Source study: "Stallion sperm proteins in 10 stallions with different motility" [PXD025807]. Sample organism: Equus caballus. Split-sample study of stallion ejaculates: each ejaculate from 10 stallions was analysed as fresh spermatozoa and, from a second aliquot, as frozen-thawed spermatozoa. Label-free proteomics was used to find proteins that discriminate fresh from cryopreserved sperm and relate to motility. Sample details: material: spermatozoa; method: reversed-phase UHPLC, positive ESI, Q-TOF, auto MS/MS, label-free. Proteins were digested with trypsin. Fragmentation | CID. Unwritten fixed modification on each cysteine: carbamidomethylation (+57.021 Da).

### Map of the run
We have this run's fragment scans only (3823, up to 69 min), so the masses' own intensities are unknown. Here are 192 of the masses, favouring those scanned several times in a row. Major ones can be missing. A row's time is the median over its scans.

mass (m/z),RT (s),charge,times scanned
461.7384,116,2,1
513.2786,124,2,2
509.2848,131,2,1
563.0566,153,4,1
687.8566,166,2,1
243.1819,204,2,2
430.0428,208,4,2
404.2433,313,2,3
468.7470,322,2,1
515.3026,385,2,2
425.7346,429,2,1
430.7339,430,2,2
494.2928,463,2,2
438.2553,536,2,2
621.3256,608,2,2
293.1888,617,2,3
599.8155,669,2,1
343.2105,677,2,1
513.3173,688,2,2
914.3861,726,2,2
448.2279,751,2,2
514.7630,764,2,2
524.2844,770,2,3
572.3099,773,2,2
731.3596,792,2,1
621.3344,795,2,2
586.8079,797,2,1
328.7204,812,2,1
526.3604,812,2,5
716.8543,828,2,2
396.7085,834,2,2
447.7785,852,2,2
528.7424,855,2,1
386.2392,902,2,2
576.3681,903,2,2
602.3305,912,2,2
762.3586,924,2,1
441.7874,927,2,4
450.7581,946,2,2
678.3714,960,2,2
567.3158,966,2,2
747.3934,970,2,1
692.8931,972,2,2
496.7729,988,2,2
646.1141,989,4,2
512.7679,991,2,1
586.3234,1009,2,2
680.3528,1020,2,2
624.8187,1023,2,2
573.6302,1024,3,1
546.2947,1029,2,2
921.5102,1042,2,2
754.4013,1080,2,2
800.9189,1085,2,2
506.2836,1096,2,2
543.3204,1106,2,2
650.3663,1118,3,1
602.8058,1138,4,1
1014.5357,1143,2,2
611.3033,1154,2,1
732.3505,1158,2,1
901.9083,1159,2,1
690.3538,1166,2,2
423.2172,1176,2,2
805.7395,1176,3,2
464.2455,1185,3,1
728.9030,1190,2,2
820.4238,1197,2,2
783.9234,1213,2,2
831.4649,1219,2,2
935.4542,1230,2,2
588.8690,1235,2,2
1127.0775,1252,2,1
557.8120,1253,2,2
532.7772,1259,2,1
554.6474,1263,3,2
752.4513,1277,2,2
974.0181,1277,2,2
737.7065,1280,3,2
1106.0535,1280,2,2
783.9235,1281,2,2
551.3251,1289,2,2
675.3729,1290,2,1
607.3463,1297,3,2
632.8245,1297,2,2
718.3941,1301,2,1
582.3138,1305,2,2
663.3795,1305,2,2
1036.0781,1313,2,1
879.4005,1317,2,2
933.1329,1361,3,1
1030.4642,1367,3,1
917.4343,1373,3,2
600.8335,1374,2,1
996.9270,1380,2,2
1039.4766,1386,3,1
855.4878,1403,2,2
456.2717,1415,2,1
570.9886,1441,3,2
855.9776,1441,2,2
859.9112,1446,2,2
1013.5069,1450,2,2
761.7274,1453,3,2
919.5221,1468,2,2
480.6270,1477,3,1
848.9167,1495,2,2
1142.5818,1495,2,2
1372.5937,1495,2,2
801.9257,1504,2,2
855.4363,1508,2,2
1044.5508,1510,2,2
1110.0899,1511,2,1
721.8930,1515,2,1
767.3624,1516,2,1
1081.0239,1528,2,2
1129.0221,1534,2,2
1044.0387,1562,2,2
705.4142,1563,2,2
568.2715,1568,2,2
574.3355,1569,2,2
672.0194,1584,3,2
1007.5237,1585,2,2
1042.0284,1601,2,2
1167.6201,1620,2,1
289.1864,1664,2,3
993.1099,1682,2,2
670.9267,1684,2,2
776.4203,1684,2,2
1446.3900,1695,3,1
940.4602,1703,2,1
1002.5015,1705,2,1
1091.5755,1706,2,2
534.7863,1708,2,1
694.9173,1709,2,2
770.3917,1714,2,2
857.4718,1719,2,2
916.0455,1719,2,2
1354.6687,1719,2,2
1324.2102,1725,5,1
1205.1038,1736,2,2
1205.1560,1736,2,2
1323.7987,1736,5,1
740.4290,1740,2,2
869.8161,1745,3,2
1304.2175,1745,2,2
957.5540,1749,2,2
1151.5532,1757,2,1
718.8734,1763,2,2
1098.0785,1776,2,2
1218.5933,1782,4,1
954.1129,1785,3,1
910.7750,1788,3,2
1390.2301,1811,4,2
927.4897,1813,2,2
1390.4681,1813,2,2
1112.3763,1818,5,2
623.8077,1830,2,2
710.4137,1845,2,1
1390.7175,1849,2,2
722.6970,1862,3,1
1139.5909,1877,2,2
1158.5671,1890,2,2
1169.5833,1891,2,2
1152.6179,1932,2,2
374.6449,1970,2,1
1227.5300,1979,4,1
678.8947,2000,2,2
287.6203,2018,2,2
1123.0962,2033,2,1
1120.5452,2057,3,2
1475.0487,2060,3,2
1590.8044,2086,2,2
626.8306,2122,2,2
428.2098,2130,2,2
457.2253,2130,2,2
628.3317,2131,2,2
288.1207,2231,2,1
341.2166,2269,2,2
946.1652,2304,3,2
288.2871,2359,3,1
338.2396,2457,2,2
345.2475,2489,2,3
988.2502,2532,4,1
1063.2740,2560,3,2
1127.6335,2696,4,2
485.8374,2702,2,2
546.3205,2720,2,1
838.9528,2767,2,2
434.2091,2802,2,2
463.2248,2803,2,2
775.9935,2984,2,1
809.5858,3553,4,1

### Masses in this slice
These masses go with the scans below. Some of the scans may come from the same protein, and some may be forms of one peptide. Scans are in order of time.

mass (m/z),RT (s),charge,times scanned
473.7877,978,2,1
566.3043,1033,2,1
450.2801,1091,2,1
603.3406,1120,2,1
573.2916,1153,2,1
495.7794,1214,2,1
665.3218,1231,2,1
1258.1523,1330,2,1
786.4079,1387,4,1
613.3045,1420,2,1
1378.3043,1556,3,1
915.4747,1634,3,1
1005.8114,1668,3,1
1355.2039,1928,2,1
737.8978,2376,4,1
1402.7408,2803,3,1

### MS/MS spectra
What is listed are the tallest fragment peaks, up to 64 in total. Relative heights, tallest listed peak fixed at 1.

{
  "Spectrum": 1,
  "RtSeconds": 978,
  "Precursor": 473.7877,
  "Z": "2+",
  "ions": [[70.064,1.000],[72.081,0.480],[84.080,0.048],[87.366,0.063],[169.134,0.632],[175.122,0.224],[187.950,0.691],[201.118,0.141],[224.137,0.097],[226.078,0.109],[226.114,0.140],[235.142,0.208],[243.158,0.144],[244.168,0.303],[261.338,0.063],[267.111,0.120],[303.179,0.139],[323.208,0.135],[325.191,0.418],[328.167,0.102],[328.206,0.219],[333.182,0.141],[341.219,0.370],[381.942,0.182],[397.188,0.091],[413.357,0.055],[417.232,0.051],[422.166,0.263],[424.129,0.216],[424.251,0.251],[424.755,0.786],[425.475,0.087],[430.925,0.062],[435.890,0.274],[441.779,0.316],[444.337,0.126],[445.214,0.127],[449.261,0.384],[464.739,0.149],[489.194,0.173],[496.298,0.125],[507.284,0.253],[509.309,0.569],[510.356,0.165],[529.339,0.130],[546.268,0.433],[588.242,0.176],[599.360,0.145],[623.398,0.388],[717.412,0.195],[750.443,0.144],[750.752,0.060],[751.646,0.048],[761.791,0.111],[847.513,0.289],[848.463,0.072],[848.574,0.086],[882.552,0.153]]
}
Candidate sequences:
- VPQLPAPPK (confident, 99%)
From: MICOS complex subunit MIC13 (MICOS13, F6R4Q2)
Fragment annotation: P immonium at 70.06, V immonium at 72.08, K-NH3 immonium at 84.08, a2 at 169.13, y2 at 244.17, y3-H2O at 323.21, b3 at 325.19, y3 at 341.22, y8 2+ at 424.25, y5 at 509.31, y7 at 750.44, y8 at 847.51

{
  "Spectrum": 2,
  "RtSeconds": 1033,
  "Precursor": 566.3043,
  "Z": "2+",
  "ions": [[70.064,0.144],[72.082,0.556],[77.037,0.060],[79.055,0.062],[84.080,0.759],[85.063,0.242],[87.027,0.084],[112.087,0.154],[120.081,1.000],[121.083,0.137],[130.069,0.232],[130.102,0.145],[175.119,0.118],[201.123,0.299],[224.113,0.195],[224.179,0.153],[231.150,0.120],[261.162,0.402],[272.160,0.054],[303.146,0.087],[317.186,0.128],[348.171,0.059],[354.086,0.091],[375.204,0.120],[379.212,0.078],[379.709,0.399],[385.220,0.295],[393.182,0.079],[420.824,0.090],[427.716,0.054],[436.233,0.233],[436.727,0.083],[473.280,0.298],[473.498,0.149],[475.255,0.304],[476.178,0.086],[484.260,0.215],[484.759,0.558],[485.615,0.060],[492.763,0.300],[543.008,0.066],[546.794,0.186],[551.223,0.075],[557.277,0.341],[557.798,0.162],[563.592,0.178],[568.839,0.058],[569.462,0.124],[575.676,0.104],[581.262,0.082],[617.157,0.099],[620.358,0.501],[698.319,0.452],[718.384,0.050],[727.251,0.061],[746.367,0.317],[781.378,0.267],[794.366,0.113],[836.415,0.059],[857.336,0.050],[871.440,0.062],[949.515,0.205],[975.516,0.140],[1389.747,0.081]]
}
Candidate sequences:
- FLNHFANIR (confident, 99%)
From: NADH dehydrogenase [ubiquinone] 1 alpha subcomplex subunit 9, mitochondrial (K9K273)
Fragment annotation: R-NH3 immonium at 112.09, F immonium at 120.08, F immonium isotope at 121.08, y1 at 175.12, b2 at 261.16, b3 at 375.20, y6 2+ at 379.21, y3-NH3 at 385.22, y7-NH3 2+ at 427.72, y7 2+ at 436.23, y4 at 473.28, y8-NH3 2+ at 484.26, y8 2+ at 492.76, parent-NH3 2+ at 557.80, y5 at 620.36, y7 at 871.44

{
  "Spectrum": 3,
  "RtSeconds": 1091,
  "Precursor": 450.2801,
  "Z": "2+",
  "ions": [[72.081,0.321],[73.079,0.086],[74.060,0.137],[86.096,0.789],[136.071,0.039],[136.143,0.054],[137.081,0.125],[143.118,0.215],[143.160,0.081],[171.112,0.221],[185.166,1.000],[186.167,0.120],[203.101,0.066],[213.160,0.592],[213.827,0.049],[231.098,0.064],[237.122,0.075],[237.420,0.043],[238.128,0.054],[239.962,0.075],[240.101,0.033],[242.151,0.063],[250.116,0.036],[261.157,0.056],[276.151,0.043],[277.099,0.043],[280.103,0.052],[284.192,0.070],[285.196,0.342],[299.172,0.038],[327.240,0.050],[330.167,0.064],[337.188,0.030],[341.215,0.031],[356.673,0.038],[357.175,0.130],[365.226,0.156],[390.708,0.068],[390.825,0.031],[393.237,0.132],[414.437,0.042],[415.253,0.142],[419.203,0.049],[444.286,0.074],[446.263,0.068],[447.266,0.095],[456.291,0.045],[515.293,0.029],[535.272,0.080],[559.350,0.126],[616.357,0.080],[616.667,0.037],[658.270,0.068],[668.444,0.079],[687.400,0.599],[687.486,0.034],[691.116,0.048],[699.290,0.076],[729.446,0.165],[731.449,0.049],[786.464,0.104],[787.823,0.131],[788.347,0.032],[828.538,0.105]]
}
Candidate sequences:
- LVGALLGEK (probable, 90%)
From: A-kinase anchoring protein 4 (AKAP4, F6Y5Z4)
Fragment annotation: V immonium at 72.08, L/I immonium at 86.10, internal LG-CO at 143.12, internal LG at 171.11, a2 at 185.17, a2 isotope at 186.17, b2 at 213.16, internal GAL at 242.15, y2 at 276.15, b4 at 341.22, y4 at 446.26, y5 at 559.35, y7 at 687.40, y8 at 786.46

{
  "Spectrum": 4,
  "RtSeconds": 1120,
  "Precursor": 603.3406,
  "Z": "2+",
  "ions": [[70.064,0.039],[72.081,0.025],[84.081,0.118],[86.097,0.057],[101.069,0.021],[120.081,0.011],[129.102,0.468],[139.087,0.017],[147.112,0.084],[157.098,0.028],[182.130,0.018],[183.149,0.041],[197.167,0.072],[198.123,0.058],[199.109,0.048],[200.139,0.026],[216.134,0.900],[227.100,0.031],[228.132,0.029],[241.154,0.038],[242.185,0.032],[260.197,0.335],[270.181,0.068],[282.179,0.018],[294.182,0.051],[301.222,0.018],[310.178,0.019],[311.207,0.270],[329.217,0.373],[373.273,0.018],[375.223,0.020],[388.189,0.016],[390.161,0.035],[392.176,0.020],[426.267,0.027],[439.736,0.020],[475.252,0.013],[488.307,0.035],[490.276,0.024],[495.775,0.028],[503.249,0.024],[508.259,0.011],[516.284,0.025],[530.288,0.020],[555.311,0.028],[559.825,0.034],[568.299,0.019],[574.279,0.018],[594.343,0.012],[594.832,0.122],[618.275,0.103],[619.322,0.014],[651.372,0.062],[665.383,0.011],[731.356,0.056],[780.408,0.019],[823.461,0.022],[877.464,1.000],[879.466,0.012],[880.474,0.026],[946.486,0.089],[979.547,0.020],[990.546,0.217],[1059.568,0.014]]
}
Candidate sequences:
- SKLPEYLDIK (confident, 99%)
From: Sperm equatorial segment protein 1 (SPESP1, A0A3Q2HFA8)
Fragment annotation: P immonium at 70.06, K-NH3 immonium at 84.08, L/I immonium at 86.10, y1-H2O at 129.10, y1 at 147.11, b2-H2O at 198.12, b2-NH3 at 199.11, b2 at 216.13, internal PE at 227.10, y2-H2O at 242.19, y2 at 260.20, a3 at 301.22, b3-H2O at 311.21, b3 at 329.22, y3 at 375.22, b4 at 426.27, y4 at 488.31, y8 2+ at 495.78, internal LPEY at 503.25, b9 2+ at 530.29, b5 at 555.31, y9 2+ at 559.83, parent-NH3 2+ at 594.83, internal PEYLD at 618.28, y5 at 651.37, internal PEYLDI at 731.36, y6 at 780.41, y7 at 877.46, b8 at 946.49, y8 at 990.55, b9 at 1059.57

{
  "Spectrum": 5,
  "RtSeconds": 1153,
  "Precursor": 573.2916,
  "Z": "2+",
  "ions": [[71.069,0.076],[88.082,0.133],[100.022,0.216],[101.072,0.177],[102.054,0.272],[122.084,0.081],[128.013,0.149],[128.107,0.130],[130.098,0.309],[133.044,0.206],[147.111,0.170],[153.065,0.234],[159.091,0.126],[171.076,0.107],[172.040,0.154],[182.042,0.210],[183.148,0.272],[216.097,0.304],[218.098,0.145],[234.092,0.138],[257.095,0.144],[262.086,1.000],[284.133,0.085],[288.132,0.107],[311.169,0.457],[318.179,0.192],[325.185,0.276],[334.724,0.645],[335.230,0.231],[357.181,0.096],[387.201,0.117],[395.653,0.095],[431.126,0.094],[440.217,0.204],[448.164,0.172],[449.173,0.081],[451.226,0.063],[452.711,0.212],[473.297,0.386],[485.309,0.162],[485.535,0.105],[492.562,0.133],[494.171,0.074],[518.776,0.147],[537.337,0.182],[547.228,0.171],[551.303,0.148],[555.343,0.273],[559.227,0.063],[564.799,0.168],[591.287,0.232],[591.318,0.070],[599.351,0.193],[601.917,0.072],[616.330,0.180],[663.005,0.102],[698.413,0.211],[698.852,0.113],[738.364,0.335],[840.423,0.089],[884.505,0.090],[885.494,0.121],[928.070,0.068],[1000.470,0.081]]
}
Candidate sequences:
- CTWVNPLQK (confident, 98%)
From: Radial spoke head 6 homolog A (RSPH6A, A0A5F5PIM7)
Fragment annotation: Q immonium at 101.07, a1 at 133.04, y1 at 147.11, W immonium at 159.09, a2 at 234.09, b2 at 262.09, internal VNP at 311.17, internal NPL at 325.19, internal TWV at 387.20, b3 at 448.16, y4 at 485.31, b4 at 547.23, y5 at 599.35, y6 at 698.41, y7 at 884.51

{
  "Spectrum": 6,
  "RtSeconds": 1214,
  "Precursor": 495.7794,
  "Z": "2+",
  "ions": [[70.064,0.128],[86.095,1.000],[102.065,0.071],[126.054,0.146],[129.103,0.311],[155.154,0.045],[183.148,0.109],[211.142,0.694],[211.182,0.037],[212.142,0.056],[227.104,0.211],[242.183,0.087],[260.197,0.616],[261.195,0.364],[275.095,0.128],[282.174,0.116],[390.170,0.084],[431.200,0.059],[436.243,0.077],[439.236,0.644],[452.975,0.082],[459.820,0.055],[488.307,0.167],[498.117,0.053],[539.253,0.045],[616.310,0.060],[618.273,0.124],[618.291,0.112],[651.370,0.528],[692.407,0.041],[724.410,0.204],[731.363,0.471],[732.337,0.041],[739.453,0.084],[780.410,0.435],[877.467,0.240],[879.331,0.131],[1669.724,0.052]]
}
Relative to scan 4, this peptide measures about 215.12 Da lighter. The peaks in common include that scan's y2, y4, y5, y6 and y7. Moved by the same mass: scan 4's b4 to 211.14 (b2 here), b8 to 731.36 (b6 here).
Candidate sequences:
- LPEYLDIK (confident, 99%)
From: Sperm equatorial segment protein 1 (SPESP1, A0A3Q2HFA8)
Fragment annotation: P immonium at 70.06, L/I immonium at 86.10, y1-H2O at 129.10, a2 at 183.15, b2 at 211.14, internal PE at 227.10, y2 at 260.20, y7 2+ at 439.24, y4 at 488.31, internal PEYLD at 618.27, y5 at 651.37, b6 at 731.36, y6 at 780.41, y7 at 877.47

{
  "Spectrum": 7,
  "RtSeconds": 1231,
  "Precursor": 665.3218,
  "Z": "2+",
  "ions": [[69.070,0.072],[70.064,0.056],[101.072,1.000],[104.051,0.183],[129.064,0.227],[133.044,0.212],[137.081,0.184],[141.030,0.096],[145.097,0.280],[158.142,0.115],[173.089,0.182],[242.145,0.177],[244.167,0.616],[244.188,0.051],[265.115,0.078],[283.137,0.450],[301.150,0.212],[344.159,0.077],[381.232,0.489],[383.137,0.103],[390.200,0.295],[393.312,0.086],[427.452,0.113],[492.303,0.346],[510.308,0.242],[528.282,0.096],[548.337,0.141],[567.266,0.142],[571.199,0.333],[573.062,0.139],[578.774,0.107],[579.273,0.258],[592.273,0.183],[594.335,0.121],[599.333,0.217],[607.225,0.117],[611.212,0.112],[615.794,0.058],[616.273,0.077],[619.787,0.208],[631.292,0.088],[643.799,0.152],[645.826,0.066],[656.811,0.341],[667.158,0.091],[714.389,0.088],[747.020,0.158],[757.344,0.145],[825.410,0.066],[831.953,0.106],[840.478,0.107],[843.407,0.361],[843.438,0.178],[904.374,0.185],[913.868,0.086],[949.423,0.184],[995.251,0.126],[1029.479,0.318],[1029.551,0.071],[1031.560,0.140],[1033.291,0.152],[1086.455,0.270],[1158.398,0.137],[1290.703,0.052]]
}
Candidate sequences:
- TAQWEWFHPK (confident, 99%)
From: Radial spoke head 6 homolog A (RSPH6A, A0A5F5PIM7)
Fragment annotation: P immonium at 70.06, Q immonium at 101.07, a2 at 145.10, b2 at 173.09, y2 at 244.17, b3-H2O at 283.14, b3 at 301.15, y3 at 381.23, y8 2+ at 579.27, b9 2+ at 592.27, b5 at 616.27, parent-NH3 2+ at 656.81, y6-H2O at 825.41, y6 at 843.41, b7 at 949.42, y7 at 1029.48

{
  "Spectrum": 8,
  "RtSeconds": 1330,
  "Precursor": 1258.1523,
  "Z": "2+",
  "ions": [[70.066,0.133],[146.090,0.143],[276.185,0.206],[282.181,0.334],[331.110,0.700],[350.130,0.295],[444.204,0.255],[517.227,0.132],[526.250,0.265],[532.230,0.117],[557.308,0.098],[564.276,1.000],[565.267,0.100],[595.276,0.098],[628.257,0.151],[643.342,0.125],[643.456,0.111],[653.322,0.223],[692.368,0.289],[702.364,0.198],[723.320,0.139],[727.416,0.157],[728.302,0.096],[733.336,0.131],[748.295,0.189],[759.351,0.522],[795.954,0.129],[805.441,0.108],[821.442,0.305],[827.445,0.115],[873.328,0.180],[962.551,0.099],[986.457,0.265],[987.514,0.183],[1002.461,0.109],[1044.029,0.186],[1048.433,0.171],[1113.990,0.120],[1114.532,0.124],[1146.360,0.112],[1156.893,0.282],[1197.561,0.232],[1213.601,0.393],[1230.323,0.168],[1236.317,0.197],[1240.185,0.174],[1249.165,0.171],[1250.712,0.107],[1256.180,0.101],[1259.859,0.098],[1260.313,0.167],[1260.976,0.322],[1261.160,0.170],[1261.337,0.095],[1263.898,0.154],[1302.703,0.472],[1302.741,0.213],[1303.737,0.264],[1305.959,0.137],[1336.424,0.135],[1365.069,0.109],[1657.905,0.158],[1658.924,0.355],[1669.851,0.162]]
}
Candidate sequences:
- ISDINSEVQQVPLAESLKPEYR (probable, 90%)
From: Sperm equatorial segment protein 1 (SPESP1, A0A3Q2HFA8)
Fragment annotation: P immonium at 70.07, internal PLA at 282.18, internal INSE at 444.20, b5-NH3 at 526.25, y4 at 564.28, y11-NH3 2+ at 643.34, y5 at 692.37, b7 at 759.35, y6 at 805.44, y18 2+ at 1044.03, b10 at 1114.53, b11 at 1213.60, parent-H2O 2+ at 1249.17, y11 at 1302.70, y14 at 1657.91

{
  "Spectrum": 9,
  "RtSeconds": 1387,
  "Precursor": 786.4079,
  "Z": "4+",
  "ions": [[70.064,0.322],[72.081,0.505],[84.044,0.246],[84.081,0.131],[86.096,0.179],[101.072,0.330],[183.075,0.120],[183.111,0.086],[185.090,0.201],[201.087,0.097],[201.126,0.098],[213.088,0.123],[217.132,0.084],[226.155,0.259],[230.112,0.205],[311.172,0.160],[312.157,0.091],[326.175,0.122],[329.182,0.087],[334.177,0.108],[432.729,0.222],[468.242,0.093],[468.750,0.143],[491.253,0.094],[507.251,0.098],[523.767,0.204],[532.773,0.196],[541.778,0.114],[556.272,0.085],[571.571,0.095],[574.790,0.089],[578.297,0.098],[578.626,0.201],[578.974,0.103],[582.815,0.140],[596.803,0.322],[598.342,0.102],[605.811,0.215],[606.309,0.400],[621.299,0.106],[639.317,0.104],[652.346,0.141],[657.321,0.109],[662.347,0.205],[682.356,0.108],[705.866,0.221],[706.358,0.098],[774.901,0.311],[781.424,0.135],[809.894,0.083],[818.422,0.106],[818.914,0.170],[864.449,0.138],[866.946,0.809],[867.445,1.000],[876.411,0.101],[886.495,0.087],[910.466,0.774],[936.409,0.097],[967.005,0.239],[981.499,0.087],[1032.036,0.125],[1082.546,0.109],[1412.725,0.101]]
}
Candidate sequences:
- EAPKPFPDVTQLSPSPDVTSGKPFLTSSGR (probable, 90%)
From: Sperm equatorial segment protein 1 (SPESP1, A0A3Q2HFA8)
Fragment annotation: P immonium at 70.06, V immonium at 72.08, E-H2O immonium at 84.04, K-NH3 immonium at 84.08, L/I immonium at 86.10, Q immonium at 101.07, b2-H2O at 183.08, internal SP at 185.09, b2 at 201.09, internal PD at 213.09, internal PK at 226.16, internal TQ at 230.11, internal VTQ-H2O at 311.17, internal PDV at 312.16, internal VTQ at 329.18, y8 2+ at 432.73, b9 2+ at 491.25, y5 at 507.25, b10-H2O 2+ at 532.77, b10 2+ at 541.78, internal PFPDV at 556.27, y17 3+ at 578.30, b11-H2O 2+ at 596.80, b11 2+ at 605.81, b6-H2O at 652.35, internal PFPDVT at 657.32, b12 2+ at 662.35, internal PKPFPD at 682.36, b13 2+ at 705.87, y15 2+ at 774.90, y16-NH3 2+ at 809.89, y16 2+ at 818.42, y8 at 864.45, y17 2+ at 866.95, y17 2+ isotope at 867.45, y18 2+ at 910.47, y19 2+ at 967.01, b9 at 981.50, b10 at 1082.55, b27 2+ at 1412.73

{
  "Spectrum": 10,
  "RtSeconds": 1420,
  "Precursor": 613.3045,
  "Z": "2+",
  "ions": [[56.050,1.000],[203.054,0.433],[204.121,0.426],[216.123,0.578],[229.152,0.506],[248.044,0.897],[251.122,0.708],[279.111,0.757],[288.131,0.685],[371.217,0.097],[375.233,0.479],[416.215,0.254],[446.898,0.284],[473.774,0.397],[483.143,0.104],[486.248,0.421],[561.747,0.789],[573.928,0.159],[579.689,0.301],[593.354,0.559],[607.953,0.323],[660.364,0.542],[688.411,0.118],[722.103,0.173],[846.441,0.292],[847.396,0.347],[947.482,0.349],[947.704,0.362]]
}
Candidate sequences:
- FMTWDVALSR (probable, 90%)
From: GLIPR1 like 2 (GLIPR1, F6VKL2)
Fragment annotation: a2 at 251.12, b2 at 279.11, y3 at 375.23, y6 at 660.36, y7 at 846.44, y8 at 947.48

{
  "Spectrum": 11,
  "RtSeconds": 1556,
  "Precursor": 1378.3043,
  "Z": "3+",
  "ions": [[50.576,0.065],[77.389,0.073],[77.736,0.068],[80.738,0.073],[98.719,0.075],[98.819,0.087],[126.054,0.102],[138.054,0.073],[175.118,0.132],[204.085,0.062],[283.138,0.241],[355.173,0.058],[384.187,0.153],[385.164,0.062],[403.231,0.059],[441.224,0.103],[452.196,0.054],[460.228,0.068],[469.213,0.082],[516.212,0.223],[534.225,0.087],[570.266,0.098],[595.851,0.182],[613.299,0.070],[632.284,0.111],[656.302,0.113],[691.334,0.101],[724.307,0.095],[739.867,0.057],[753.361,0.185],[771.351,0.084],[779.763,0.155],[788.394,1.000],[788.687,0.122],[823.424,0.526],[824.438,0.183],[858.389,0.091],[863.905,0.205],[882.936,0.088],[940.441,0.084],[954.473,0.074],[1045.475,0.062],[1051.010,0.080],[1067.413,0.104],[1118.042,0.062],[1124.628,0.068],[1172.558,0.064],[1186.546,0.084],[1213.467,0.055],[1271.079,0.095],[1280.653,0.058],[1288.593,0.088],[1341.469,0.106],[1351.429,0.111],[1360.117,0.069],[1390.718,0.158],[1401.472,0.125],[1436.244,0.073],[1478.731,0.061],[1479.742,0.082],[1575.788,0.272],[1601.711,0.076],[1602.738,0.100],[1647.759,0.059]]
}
Candidate sequences:
- SSMDLPPSGSTLNQWSTAGATPNAWPPPSATAMPPPEDLR (probable, 90%)
From: Chromosome 5 C1orf56 homolog (A0A9L0SLJ4)
Fragment annotation: y1 at 175.12, internal PNA at 283.14, y6-NH3 2+ at 355.17, internal ATPN at 384.19, y3 at 403.23, b5-H2O at 516.21, b5 at 534.23, y13 2+ at 691.33, y14 2+ at 739.87, y15 2+ at 788.39, y7 at 823.42, y8 at 954.47, y23 2+ at 1172.56, y14 at 1478.73, y14 isotope at 1479.74, y15 at 1575.79, b15 at 1601.71

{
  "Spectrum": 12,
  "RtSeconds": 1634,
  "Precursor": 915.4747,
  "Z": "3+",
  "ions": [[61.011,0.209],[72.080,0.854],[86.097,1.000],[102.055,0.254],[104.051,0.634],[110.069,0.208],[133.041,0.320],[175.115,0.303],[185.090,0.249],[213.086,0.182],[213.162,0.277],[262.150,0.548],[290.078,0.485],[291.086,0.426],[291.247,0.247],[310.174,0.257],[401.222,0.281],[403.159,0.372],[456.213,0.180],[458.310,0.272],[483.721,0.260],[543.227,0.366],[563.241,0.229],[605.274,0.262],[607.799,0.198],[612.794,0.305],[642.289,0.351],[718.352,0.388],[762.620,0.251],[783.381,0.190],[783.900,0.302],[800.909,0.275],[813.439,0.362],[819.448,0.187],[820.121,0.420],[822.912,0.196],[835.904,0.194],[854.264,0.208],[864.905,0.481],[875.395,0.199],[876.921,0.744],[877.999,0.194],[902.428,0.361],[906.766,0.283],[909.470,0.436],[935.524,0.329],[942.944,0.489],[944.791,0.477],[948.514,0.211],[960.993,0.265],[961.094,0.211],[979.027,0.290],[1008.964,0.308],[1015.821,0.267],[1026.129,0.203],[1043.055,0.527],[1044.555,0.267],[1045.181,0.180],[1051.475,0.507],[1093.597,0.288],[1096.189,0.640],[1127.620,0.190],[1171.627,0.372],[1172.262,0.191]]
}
Candidate sequences:
- CELGTVQSDPATIIYFHVTVLPQR (probable, 90%)
From: Izumo sperm-oocyte fusion 1 (IZUMO1, A0A3Q2KUM8)
Fragment annotation: V immonium at 72.08, L/I immonium at 86.10, E immonium at 102.06, H immonium at 110.07, a1 at 133.04, b2 at 290.08, b3 at 403.16, b5-H2O at 543.23, b6-H2O at 642.29, b8 at 875.40, y15 2+ at 878.00, parent-H2O 3+ at 909.47, y16 2+ at 935.52, y17 2+ at 979.03, y18 2+ at 1043.06, y21 2+ at 1171.63

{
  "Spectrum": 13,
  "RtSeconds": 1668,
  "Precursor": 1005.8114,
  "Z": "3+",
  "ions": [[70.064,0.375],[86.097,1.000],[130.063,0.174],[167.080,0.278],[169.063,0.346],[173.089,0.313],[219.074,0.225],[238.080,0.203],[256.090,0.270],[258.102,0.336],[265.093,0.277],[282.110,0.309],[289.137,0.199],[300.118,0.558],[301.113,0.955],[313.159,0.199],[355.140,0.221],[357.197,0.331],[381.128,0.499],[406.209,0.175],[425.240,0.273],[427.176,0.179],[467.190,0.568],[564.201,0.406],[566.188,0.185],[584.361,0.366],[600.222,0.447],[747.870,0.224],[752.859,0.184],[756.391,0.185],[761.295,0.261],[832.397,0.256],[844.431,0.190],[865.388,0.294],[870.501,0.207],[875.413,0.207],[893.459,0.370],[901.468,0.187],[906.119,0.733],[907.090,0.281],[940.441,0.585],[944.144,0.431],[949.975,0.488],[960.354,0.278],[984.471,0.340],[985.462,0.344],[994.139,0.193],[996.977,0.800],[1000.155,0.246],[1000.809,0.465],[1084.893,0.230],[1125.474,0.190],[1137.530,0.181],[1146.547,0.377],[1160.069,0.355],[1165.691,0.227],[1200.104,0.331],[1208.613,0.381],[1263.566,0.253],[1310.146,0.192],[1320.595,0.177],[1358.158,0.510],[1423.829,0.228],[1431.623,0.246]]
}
Candidate sequences:
- EGNPSDPVDLLWLGTSSTMATSASSHLNK (possible, 60%)
- other (possible, 40%)
From: Glutamine synthetase (GLUL, A0A9L0SUV0), if the peptide is right
Fragment annotation: P immonium at 70.06, L/I immonium at 86.10, b2-H2O at 169.06, internal PSD at 300.12, b3 at 301.11, internal DPVD at 427.18, b5-H2O at 467.19, b6 at 600.22, y15-H2O 2+ at 752.86, y7 at 756.39, b11 at 1137.53, y11 at 1146.55, y22 2+ at 1160.07, y23-NH3 2+ at 1200.10, y23 2+ at 1208.61, y26 2+ at 1358.16

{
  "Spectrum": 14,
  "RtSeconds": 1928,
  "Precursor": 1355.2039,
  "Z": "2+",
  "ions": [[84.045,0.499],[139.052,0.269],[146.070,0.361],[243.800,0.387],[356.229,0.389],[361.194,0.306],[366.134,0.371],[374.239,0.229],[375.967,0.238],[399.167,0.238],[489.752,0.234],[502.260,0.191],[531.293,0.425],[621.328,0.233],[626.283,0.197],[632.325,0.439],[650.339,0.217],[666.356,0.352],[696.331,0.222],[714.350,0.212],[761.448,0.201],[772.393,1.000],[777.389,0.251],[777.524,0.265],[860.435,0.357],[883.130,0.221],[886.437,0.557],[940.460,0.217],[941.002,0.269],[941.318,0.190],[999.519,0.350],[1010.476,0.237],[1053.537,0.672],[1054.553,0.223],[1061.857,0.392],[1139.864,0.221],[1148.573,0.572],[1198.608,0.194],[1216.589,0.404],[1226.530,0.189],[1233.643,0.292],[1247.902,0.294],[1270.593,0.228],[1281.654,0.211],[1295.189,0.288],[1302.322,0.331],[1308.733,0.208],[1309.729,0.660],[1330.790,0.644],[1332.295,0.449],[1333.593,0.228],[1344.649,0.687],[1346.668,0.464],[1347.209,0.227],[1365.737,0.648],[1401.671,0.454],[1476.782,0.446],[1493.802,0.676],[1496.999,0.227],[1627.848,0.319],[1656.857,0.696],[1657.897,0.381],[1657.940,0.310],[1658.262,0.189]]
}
Candidate sequences:
- FPQYLQYLYQGPIVLNPWDQVK (confident, 99%)
From: Alpha-S2-casein (CSN1S2, P02663, Bos taurus), a common contaminant
Fragment annotation: Q-NH3 immonium at 84.05, y3-H2O at 356.23, y3 at 374.24, internal PQYL at 502.26, y6 at 772.39, b6 at 777.39, y7 at 886.44, b7 at 940.46, y8 at 999.52, b8 at 1053.54, b9-H2O at 1198.61, b9 at 1216.59, y21 2+ at 1281.65, y11 at 1308.73, b10 at 1344.65, parent-NH3 2+ at 1346.67, y12 at 1365.74, b11 at 1401.67, y13-NH3 at 1476.78, y13 at 1493.80, y14 at 1656.86

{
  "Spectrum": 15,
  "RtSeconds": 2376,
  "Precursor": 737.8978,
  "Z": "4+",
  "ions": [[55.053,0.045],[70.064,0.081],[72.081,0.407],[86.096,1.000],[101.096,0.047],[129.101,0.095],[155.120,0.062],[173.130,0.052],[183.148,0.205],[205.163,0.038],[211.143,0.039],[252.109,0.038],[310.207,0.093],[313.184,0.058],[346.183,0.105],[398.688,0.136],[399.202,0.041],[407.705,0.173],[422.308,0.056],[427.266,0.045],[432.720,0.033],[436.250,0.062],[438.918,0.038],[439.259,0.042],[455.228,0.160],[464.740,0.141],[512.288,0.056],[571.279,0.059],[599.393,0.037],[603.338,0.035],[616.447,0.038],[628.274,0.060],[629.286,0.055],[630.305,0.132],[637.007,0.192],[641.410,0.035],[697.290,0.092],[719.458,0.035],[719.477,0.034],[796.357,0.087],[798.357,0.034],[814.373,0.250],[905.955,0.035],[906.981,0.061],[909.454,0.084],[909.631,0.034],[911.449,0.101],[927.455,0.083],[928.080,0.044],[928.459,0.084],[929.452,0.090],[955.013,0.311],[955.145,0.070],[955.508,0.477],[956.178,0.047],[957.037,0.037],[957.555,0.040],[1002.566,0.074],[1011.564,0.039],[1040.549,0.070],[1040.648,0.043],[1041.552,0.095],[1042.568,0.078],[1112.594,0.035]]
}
Candidate sequences:
- NHYGGVVSLIPIVLDLMKEWIAHSEK (possible, 60%)
- other (possible, 40%)
From: Sperm acrosome associated 9 (SPACA9, A0A5F5Q2M0), if the peptide is right
Fragment annotation: P immonium at 70.06, V immonium at 72.08, L/I immonium at 86.10, y1-H2O at 129.10, internal IP-CO at 183.15, internal IP at 211.14, b2 at 252.11, internal GGVV at 313.18, b8-H2O 2+ at 398.69, b9-H2O 2+ at 455.23, y5 at 571.28, b6 at 628.27, y16 3+ at 637.01, b8-H2O at 796.36, b8 at 814.37, b9-H2O at 909.45, b9 at 927.46, b9 isotope at 928.46, y16 2+ at 955.01, y16 2+ isotope at 955.51, y17-H2O 2+ at 1002.57, y17 2+ at 1011.56, b10 at 1040.55

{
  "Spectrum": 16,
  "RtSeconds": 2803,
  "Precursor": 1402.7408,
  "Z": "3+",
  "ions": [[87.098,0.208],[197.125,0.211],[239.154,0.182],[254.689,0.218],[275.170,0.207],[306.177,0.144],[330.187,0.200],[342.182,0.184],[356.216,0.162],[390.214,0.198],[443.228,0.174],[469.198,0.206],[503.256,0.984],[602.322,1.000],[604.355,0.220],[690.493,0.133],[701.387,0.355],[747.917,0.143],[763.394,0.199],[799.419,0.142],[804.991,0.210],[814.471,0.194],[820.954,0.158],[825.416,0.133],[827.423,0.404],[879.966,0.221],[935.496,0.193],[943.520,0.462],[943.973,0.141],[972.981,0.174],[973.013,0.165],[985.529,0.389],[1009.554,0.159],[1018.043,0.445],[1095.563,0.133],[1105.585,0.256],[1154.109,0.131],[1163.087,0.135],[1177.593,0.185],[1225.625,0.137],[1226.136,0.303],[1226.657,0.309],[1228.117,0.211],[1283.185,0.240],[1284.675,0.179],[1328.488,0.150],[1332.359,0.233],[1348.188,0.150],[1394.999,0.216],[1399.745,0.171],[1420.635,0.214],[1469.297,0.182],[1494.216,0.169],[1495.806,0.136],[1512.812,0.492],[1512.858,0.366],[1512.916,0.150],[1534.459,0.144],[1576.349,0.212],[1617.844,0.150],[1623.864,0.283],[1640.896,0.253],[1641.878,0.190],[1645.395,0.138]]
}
Candidate sequences:
- MIPPFTSIFLHEILVMVYGYTIQLQTNLELVVNNQK (probable, 90%)
From: Zonadhesin (ZAN, A0A9L0S0J2)
Fragment annotation: y2 at 275.17, b3 at 342.18, internal EIL at 356.22, internal PPFT at 443.23, y4 at 503.26, y5 at 602.32, y6 at 701.39, y13-H2O 2+ at 747.92, y7 at 814.47, y14 2+ at 820.95, b16 2+ at 935.50, y8 at 943.52, y17 2+ at 1009.55, y21-H2O 2+ at 1225.63, y21-NH3 2+ at 1226.14, b11 at 1284.68, y12 at 1399.75, y13-NH3 at 1495.81, y13 at 1512.86, y14-NH3 at 1623.86, y14 at 1640.90

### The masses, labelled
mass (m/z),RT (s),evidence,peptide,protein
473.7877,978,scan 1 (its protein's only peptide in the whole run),VPQLPAPPK,MICOS13 (rests on one peptide)
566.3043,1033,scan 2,FLNHFANIR,"NADH dehydrogenase [ubiquinone] 1 alpha subcomplex subunit 9, mitochondrial (K9K273)"
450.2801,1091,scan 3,LVGALLGEK,AKAP4
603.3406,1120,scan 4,SKLPEYLDIK,SPESP1
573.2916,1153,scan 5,CTWVNPLQK,RSPH6A
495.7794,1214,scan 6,LPEYLDIK,SPESP1
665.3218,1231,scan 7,TAQWEWFHPK,RSPH6A
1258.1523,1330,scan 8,ISDINSEVQQVPLAESLKPEYR,SPESP1
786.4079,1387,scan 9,EAPKPFPDVTQLSPSPDVTSGKPFLTSSGR,SPESP1
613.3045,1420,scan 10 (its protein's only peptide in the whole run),FMTWDVALSR,GLIPR1 (rests on one peptide)
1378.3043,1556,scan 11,SSMDLPPSGSTLNQWSTAGATPNAWPPPSATAMPPPEDLR,Chromosome 5 C1orf56 homolog (A0A9L0SLJ4)
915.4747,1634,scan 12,CELGTVQSDPATIIYFHVTVLPQR,IZUMO1
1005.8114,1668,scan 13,EGNPSDPVDLLWLGTSSTMATSASSHLNK (uncertain),"GLUL, if the peptide is right"
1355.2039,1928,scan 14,FPQYLQYLYQGPIVLNPWDQVK,"CSN1S2 of Bos taurus, a contaminant"
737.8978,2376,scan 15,NHYGGVVSLIPIVLDLMKEWIAHSEK (uncertain),"SPACA9, if the peptide is right"
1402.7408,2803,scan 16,MIPPFTSIFLHEILVMVYGYTIQLQTNLELVVNNQK,ZAN

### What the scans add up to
- Scans 4, 6, 8 and 9: 4 peptides of Sperm equatorial segment protein 1 (SPESP1, A0A3Q2HFA8). These scans cover residues 147-176, 219-240 and 297-306 of its 355 residues.
- Scans 5 and 7: 2 peptides of Radial spoke head 6 homolog A (RSPH6A, A0A5F5PIM7). These scans cover residues 210-219 and 517-525 of its 680 residues.